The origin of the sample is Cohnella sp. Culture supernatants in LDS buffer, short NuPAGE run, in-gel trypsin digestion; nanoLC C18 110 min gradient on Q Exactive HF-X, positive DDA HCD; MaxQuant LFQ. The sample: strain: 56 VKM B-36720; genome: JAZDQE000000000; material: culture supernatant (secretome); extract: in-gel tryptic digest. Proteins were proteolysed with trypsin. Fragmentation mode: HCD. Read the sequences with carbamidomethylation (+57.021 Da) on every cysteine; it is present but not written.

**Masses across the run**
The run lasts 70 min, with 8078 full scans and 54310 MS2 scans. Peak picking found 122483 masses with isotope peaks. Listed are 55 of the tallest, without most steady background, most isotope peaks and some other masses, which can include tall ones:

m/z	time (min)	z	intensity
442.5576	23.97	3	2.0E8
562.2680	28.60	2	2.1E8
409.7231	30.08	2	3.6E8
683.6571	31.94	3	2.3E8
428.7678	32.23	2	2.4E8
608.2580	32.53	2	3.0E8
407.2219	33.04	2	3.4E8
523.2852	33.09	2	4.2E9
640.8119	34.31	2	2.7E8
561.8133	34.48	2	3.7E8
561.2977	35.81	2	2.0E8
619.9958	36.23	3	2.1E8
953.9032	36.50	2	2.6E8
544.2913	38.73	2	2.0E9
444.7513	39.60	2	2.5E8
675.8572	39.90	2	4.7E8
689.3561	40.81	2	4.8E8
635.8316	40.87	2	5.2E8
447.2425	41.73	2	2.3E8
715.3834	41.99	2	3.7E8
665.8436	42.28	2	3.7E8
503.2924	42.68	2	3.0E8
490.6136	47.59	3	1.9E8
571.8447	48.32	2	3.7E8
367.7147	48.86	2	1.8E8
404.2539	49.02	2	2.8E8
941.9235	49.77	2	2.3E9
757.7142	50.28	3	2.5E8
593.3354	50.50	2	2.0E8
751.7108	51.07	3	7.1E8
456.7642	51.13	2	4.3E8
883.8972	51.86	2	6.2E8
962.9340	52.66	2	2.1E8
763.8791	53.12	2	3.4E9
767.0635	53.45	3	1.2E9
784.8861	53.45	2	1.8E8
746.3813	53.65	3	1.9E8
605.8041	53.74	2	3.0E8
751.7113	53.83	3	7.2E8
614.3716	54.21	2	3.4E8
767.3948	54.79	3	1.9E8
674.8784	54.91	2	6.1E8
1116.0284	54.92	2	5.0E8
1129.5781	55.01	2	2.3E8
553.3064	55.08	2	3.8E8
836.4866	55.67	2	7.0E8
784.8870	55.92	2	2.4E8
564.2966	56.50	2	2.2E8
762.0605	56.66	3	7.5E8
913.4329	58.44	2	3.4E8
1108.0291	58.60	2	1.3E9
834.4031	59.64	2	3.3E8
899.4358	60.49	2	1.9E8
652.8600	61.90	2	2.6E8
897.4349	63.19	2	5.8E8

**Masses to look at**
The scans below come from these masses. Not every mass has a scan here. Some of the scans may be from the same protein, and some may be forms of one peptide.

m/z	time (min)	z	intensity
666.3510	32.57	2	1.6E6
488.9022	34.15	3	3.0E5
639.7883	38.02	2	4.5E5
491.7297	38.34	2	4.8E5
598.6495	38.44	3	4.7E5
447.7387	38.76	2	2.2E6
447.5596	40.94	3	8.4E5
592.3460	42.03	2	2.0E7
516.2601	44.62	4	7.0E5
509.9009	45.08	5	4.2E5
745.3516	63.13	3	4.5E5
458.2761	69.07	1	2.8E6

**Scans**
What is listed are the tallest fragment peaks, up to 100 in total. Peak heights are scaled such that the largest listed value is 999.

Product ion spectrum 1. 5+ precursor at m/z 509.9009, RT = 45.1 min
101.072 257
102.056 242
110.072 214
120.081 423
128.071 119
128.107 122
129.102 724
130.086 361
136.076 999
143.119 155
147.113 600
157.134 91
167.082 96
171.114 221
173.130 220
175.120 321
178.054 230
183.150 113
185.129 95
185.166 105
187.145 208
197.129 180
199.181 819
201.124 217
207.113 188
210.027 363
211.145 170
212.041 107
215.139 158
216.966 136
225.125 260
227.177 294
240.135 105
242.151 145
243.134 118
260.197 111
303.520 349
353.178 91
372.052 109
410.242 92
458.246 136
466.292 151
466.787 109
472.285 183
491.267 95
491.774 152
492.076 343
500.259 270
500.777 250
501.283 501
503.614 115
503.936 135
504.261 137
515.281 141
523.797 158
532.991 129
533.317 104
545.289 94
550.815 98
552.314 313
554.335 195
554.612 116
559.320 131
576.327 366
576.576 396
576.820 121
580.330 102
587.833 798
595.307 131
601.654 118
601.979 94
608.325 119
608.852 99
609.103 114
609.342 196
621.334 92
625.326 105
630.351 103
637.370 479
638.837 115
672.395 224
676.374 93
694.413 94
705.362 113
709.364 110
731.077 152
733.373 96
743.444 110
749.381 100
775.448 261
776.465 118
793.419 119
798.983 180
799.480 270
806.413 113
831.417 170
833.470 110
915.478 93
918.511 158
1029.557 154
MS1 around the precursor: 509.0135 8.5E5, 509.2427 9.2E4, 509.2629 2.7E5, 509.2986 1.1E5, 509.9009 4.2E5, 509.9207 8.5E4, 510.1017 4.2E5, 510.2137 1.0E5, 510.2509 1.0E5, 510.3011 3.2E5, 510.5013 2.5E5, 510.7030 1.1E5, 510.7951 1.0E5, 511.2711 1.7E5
What each peak is:
147.11,y1 +K
260.20,y2 +I
466.29,y8^2
552.31,y10^2 +GD
587.83,y11^2 +A
637.37,y12^2 +V
798.98,y15^2 +PLL
532.99,y15^3
731.08,y20^3
227.18,b2 +LL
523.80,b9^2
580.33,b10^2 +L
129.10,y1-H2O
130.09,y1-NH3
1029.56,b9-NH3
515.28,b9-NH3^2
199.18,a2
240.14,internal PAA
101.07,Imm-Q
110.07,Imm-H
136.08,Imm-Y
799.48,y15^2 13C
Putative IDs:
* LLQSQNHKPLLVAGDIYRPAAIK [95%]
Source protein: a variant or close relative of Signal recognition particle protein (ffh, A0ABT6THC9, Cohnella hashimotonis)

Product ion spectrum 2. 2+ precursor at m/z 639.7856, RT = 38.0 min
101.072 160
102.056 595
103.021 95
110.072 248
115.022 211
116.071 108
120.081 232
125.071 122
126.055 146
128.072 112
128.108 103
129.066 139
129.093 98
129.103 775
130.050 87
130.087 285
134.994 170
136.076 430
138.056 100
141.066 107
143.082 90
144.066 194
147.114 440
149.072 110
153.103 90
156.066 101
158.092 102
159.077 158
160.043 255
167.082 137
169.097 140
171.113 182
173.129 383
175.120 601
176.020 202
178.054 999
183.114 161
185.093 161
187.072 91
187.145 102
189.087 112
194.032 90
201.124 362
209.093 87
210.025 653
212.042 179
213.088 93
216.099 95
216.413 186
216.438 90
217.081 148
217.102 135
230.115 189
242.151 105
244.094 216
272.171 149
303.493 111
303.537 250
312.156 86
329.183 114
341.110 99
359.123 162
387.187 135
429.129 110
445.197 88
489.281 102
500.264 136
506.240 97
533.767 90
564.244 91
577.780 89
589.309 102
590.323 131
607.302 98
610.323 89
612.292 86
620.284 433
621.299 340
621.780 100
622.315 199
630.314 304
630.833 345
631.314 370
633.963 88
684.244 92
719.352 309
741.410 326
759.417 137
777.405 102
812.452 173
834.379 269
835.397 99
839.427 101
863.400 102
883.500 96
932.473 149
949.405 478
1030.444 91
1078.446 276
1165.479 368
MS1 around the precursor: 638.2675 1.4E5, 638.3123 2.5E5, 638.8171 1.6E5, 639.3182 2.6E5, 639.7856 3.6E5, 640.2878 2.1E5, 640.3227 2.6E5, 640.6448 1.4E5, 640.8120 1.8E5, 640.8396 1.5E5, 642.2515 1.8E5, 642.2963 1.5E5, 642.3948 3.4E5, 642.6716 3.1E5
What each peak is:
175.12,y1 +R
506.24,y4 +EAM
620.28,y5 +N
719.35,y6 +V
834.38,y7 +D
949.41,y8 +D
1078.45,y9 +E
1165.48,y10 +S
201.12,b2 +LS
445.20,b4 +ED
158.09,y1-NH3
183.11,b2-H2O
312.16,b3-H2O
173.13,a2
102.06,Imm-E
Putative IDs:
* LSEDDVNEAMR [99%]
Source protein: Signal recognition particle protein (ffh, A0ABT6THC9, Cohnella hashimotonis)

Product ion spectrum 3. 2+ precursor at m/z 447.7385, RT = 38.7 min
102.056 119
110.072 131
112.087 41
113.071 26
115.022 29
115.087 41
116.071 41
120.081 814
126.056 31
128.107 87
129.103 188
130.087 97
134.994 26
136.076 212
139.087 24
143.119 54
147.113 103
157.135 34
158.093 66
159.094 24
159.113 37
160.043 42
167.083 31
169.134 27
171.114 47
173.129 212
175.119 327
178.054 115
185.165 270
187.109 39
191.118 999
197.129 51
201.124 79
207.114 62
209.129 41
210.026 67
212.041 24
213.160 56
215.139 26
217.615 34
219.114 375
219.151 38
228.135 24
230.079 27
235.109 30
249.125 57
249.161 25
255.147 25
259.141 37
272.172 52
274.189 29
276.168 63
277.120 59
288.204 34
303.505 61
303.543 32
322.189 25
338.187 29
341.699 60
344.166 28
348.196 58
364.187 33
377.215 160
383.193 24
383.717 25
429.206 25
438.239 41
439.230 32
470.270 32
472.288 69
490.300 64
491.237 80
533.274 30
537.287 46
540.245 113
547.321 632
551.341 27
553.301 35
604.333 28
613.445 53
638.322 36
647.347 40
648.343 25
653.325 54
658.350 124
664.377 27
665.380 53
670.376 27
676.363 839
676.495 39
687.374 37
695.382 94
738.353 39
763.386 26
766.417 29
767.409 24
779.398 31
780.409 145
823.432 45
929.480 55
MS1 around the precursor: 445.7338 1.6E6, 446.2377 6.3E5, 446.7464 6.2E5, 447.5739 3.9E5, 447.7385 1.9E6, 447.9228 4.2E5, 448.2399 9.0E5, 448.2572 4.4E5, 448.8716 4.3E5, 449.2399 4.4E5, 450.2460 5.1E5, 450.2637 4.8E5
What each peak is:
175.12,y1 +R
276.17,y2 +T
377.22,y3 +T
490.30,y4 +L
547.32,y5 +G
676.36,y6 +E
823.43,y7 +F
219.11,b2 +AF
158.09,y1-NH3
259.14,y2-NH3
472.29,y4-H2O
658.35,y6-H2O
191.12,a2
143.12,internal GL-CO
171.11,internal GL
197.13,internal LT-H2O
215.14,internal LT
249.13,internal FE-CO
277.12,internal FE
102.06,Imm-E
112.09,Imm-R-NH3
120.08,Imm-F
Putative IDs:
* AFEGLTTR [99%]
Source protein: Signal recognition particle protein (ffh, A0ABT6THC9, Cohnella hashimotonis)

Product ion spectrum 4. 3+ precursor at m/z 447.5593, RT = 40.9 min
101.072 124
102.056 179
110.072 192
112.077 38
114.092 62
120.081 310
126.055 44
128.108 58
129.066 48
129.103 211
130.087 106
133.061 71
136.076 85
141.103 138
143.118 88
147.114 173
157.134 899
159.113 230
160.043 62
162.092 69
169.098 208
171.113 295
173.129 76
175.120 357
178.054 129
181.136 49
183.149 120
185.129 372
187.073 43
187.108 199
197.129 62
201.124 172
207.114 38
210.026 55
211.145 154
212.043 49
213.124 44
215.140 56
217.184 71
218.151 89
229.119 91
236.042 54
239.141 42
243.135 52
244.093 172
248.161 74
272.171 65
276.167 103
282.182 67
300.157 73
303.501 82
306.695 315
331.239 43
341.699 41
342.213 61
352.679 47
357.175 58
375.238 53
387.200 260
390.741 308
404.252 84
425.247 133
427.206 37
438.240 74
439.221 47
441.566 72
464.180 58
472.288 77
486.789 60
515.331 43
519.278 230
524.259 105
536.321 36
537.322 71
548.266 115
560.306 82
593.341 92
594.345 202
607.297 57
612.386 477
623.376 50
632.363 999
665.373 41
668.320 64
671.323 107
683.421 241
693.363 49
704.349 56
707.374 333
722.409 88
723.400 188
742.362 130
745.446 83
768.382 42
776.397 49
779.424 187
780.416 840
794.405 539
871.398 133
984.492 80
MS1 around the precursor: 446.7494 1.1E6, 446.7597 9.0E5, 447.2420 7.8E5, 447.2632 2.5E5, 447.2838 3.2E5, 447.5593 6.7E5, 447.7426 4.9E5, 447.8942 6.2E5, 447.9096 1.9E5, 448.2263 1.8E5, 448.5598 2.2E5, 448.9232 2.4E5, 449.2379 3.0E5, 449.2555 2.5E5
What each peak is:
175.12,y1 +R
387.20,y3 +PD
524.26,y4 +H
671.32,y5 +F
742.36,y6 +A
871.40,y7 +E
984.49,y8 +L
229.12,b2 +ID
357.18,b3 +Q
427.21,y7-H2O^2
548.27,y9-NH3^2
201.12,a2
101.07,Imm-Q
102.06,Imm-E
110.07,Imm-H
120.08,Imm-F
Putative IDs:
* IDQLEAFHPDR [90%]
Source protein: Signal recognition particle protein (ffh, A0ABT6THC9, Cohnella hashimotonis)

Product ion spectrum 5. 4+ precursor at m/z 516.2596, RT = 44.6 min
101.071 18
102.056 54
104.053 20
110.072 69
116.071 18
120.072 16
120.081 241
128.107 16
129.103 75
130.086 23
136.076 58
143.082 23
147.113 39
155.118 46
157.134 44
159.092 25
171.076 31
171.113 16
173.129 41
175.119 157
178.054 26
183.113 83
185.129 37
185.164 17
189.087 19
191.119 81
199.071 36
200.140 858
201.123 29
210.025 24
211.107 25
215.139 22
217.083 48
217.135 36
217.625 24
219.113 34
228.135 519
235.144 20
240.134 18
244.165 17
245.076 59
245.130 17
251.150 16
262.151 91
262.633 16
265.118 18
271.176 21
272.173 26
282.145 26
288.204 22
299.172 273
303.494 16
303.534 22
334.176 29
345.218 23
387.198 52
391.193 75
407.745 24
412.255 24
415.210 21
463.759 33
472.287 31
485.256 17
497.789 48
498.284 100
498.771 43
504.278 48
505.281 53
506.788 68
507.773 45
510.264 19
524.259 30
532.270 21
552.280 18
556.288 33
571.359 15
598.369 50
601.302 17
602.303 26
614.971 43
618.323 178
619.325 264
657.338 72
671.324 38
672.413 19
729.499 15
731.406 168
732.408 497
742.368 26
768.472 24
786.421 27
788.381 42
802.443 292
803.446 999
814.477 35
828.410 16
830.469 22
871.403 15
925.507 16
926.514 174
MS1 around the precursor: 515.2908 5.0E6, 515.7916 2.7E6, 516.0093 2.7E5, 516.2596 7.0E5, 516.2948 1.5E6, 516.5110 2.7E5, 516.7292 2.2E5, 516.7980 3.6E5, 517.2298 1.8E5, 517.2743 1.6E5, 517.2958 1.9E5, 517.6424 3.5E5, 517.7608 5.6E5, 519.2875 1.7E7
What each peak is:
175.12,y1 +R
387.20,y3 +PD
524.26,y4 +H
262.63,y4^2
671.32,y5 +F
742.37,y6 +A
871.40,y7 +E
552.28,y14^3
614.97,y16^3 +ST
219.11,b2 +FA
191.12,a2
101.07,Imm-Q
102.06,Imm-E
110.07,Imm-H
120.08,Imm-F
Putative IDs:
* FASTGEKIDQLEAFHPDR selected as M+1 [80%]
Source protein: Signal recognition particle protein (ffh, A0ABT6THC9, Cohnella hashimotonis), if the peptide is right

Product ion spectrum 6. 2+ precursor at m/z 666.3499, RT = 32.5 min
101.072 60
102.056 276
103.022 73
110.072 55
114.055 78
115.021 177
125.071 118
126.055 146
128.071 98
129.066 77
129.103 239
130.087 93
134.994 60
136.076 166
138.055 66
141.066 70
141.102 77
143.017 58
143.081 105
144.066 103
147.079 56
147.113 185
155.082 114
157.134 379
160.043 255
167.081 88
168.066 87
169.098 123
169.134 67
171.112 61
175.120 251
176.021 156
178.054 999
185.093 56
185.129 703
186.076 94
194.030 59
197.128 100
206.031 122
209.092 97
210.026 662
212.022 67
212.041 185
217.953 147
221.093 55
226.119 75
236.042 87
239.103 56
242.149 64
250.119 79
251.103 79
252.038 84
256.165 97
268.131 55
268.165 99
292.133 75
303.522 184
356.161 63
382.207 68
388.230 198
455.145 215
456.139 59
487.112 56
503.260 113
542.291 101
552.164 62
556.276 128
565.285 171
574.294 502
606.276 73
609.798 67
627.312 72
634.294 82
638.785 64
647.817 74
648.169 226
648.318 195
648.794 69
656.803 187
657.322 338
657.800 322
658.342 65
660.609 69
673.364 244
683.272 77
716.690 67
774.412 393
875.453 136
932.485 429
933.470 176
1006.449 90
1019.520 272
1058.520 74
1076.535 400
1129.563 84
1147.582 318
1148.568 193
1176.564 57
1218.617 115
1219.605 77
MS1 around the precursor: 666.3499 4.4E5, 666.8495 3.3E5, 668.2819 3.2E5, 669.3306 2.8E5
What each peak is:
175.12,y1 +R
388.23,y3 +VN
503.26,y4 +D
574.29,y5 +A
673.36,y6 +V
774.41,y7 +T
875.45,y8 +T
932.49,y9 +G
1019.52,y10 +S
1076.54,y11 +G
1147.58,y12 +A
1218.62,y13 +A
609.80,y13^2
185.13,b2 +IA
256.17,b3 +A
556.28,y5-H2O
1058.52,y11-H2O
1129.56,y12-H2O
565.29,y12-H2O^2
382.21,b5-H2O
157.13,a2
Putative IDs:
* IAAGSGTTVADVNR [99%]
Source protein: Signal recognition particle protein (ffh, A0ABT6THC9, Cohnella hashimotonis)

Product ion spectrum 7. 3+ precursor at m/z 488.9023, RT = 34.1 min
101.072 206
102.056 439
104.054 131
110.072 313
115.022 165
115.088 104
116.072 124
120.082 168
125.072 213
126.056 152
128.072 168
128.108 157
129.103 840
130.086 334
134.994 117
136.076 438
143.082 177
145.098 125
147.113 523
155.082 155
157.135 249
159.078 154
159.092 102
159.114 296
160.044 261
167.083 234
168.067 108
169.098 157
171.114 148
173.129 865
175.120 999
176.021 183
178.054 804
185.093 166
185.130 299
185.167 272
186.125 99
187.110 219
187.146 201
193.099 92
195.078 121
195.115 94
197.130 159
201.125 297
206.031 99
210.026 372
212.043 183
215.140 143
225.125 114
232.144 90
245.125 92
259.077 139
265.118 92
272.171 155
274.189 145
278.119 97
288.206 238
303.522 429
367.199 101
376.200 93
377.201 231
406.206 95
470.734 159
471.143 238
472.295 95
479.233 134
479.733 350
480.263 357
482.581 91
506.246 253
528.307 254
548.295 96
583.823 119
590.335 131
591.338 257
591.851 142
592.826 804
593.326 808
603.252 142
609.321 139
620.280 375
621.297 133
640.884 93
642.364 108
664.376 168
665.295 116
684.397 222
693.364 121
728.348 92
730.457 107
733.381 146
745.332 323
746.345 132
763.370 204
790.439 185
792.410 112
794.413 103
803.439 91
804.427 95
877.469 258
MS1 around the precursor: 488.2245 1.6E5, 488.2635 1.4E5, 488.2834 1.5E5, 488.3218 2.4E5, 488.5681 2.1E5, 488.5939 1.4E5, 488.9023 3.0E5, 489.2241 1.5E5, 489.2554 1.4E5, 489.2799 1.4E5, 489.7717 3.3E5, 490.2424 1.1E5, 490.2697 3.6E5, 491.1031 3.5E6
What each peak is:
175.12,y1 +R
377.20,y3 +AM
506.25,y4 +E
620.28,y5 +N
186.13,b2 +GK
745.33,b7
479.73,b9^2 +VN
603.25,y5-NH3
169.10,b2-NH3
470.73,b9-H2O^2
102.06,Imm-E
104.05,Imm-M
Putative IDs:
* GKLSEDDVNEAMR selected as M+1 [75%]
Source protein: Signal recognition particle protein (ffh, A0ABT6THC9, Cohnella hashimotonis), if the peptide is right

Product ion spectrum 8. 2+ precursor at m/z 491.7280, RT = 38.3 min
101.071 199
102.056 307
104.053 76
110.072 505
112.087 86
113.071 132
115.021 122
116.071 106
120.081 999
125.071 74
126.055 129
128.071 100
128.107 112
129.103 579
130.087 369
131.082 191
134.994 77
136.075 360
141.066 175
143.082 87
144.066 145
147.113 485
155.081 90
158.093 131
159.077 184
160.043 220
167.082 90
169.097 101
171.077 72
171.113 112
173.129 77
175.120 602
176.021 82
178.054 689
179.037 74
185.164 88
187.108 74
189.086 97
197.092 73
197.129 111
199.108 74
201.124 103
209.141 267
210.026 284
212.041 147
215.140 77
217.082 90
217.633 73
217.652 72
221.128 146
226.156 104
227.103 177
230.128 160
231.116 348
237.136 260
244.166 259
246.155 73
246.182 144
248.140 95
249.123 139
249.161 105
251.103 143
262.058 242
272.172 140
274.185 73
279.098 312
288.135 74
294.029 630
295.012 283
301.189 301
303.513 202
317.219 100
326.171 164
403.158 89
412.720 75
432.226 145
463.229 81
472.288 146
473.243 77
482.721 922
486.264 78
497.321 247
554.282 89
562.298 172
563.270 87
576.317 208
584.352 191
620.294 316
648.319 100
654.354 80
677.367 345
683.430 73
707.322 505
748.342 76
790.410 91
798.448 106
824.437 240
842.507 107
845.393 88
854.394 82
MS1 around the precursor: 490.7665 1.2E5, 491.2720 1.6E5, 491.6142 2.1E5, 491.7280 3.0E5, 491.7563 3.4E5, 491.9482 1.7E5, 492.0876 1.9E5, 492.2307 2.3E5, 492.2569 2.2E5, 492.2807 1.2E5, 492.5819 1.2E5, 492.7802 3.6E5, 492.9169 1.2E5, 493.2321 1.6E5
What each peak is:
147.11,y1 +K
244.17,y2 +P
301.19,y3 +G
432.23,y4 +M
563.27,y5 +M
620.29,y6 +G
707.32,y7 +S
854.39,y8 +F
129.10,y1-H2O
130.09,y1-NH3
226.16,y2-H2O
403.16,b4-NH3
101.07,a1
248.14,a2
482.72,precursor-H2O^2
104.05,Imm-M
120.08,Imm-F
Putative IDs:
* QFSGMMGPK [99%]
Source protein: Signal recognition particle protein (ffh, A0ABT6THC9, Cohnella hashimotonis)

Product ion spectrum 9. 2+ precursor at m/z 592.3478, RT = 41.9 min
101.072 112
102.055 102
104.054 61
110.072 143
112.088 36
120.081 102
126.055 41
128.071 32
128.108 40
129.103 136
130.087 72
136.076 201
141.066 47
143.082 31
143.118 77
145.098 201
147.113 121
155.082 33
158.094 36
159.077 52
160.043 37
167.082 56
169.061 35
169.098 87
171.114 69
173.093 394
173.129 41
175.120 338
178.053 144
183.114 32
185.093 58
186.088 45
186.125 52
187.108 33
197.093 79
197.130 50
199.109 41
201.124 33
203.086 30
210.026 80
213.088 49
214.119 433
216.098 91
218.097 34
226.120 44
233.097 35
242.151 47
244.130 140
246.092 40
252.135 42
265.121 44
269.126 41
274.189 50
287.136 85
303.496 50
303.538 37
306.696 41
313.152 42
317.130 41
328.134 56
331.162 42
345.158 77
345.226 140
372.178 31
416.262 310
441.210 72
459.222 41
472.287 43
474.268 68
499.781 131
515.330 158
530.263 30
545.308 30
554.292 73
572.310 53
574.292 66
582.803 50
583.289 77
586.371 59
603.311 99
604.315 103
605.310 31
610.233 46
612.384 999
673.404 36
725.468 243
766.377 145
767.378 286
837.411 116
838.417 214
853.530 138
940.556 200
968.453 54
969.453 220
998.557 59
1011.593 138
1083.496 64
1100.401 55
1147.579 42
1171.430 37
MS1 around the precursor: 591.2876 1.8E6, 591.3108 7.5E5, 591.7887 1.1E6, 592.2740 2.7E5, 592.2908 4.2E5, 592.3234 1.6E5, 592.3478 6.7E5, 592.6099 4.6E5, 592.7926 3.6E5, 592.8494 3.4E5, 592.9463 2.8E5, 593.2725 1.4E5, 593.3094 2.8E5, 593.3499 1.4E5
What each peak is:
175.12,y1 +R
416.26,y4 +LAG
515.33,y5 +V
612.38,y6 +P
306.70,y6^2
725.47,y7 +L
940.56,y9 +QS
1011.59,y10 +A
173.09,b2 +TA
244.13,b3 +A
459.22,b5 +QS
572.31,b6 +L
158.09,y1-NH3
155.08,b2-H2O
226.12,b3-H2O
441.21,b5-H2O
554.29,b6-H2O
145.10,a2
242.15,internal LAG
269.13,internal AQS-H2O
287.14,internal AQS
101.07,Imm-Q
112.09,Imm-R-NH3
Putative IDs:
* TAAQSLPVLAGR [70%]
Likely also present: VNMAYEAIDR [z=2] - b2 214.12, b3 345.16, y4 474.27, y5 603.31, y6 766.38, y7 837.41, y8 968.45

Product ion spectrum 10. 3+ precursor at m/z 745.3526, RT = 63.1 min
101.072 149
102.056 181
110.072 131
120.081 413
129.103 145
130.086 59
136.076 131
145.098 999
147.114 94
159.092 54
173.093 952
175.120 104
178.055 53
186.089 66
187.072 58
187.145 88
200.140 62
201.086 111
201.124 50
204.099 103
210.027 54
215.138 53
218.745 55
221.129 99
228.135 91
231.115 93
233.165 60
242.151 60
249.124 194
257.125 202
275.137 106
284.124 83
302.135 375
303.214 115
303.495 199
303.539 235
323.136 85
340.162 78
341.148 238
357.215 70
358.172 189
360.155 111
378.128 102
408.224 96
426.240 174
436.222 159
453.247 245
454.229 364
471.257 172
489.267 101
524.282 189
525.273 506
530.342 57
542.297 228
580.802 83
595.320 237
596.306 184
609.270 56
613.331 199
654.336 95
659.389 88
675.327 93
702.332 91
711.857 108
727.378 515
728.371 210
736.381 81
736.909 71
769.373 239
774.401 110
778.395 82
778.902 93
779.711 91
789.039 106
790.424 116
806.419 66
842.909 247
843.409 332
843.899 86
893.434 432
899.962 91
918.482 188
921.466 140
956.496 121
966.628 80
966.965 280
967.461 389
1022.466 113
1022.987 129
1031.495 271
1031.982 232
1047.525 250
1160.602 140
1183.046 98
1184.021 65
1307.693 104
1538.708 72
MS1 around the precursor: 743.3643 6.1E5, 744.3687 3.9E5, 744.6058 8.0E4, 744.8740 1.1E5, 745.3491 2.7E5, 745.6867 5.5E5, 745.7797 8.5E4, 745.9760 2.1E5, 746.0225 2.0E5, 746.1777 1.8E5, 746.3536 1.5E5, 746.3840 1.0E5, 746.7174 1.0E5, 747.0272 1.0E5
What each peak is:
147.11,y1 +K
303.21,y2 +R
530.34,y4 +QV
659.39,y5 +E
790.42,y6 +M
918.48,y7 +Q
1047.53,y8 +E
1160.60,y9 +L
580.80,y9^2
1307.69,y10 +F
654.34,y10^2
711.86,y11^2 +D
769.37,y12^2 +D
842.91,y13^2 +F
893.43,y14^2 +T
966.97,y15^2 +F
1031.50,y16^2 +E
173.09,b2 +TA
302.14,b3 +E
129.10,y1-H2O
130.09,y1-NH3
1022.47,y16-H2O^2
1022.99,y16-NH3^2
284.12,b3-H2O
145.10,a2
378.13,internal FDD
101.07,Imm-Q
102.06,Imm-E
120.08,Imm-F
843.41,y13^2 13C
967.46,y15^2 13C
Putative IDs:
* TAEFTFDDFLEQMEQVRK [99%]
Source protein: Signal recognition particle protein (ffh, A0ABT6THC9, Cohnella hashimotonis)

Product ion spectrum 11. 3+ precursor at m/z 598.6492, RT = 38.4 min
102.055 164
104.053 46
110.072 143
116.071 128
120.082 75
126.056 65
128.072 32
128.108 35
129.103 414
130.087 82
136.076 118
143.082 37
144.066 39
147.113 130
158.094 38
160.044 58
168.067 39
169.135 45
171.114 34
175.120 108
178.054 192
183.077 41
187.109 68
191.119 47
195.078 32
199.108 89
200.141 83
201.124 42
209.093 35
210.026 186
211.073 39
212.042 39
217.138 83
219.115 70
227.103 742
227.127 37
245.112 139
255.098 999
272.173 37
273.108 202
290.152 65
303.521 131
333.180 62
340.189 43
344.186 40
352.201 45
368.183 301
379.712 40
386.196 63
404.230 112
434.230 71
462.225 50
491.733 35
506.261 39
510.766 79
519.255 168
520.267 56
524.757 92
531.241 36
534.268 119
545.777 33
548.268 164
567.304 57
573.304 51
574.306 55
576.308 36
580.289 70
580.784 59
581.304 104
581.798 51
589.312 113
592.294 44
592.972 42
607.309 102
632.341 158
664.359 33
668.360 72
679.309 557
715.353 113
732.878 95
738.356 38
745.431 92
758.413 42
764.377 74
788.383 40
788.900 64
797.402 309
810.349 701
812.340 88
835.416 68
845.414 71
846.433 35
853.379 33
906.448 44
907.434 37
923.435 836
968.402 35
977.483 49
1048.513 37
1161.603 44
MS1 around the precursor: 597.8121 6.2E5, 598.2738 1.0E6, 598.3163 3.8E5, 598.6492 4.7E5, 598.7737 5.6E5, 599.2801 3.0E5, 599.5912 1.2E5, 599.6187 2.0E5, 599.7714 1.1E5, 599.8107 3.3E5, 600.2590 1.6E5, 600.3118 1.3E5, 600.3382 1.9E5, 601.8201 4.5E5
What each peak is:
175.12,y1 +R
404.23,y4 +TAG
519.26,y5 +D
632.34,y6 +I
745.43,y7 +L
668.36,y12^2
732.88,y13^2 +E
797.40,y14^2 +E
200.14,b2 +AK
1048.51,b9
524.76,b9^2
1161.60,b10 +L
581.30,b10^2
158.09,y1-NH3
788.90,y14-NH3^2
102.06,Imm-E
136.08,Imm-Y
Putative IDs:
* AKEEGRDYVLIDTAGR selected as M+1 [90%]
Source protein: Signal recognition particle protein (ffh, A0ABT6THC9, Cohnella hashimotonis)

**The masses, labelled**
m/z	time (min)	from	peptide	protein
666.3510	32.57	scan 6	IAAGSGTTVADVNR	ffh
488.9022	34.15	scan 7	GKLSEDDVNEAMR selected as M+1 (uncertain)	ffh, if the peptide is right
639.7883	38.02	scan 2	LSEDDVNEAMR	ffh
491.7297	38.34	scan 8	QFSGMMGPK	ffh
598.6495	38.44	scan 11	AKEEGRDYVLIDTAGR selected as M+1	ffh
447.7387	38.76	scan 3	AFEGLTTR	ffh
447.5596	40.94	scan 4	IDQLEAFHPDR	ffh
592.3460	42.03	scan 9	TAAQSLPVLAGR (uncertain)	-
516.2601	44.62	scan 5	FASTGEKIDQLEAFHPDR selected as M+1 (uncertain)	ffh, if the peptide is right
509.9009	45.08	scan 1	LLQSQNHKPLLVAGDIYRPAAIK	a variant or close relative of ffh
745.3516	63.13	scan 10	TAEFTFDDFLEQMEQVRK	ffh
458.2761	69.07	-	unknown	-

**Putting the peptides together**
- Scans 1, 2, 3, 4, 6, 8, 10 and 11: 8 peptides of Signal recognition particle protein (ffh, A0ABT6THC9, Cohnella hashimotonis) or of its close relatives. Scans 5 and 7 may belong here too.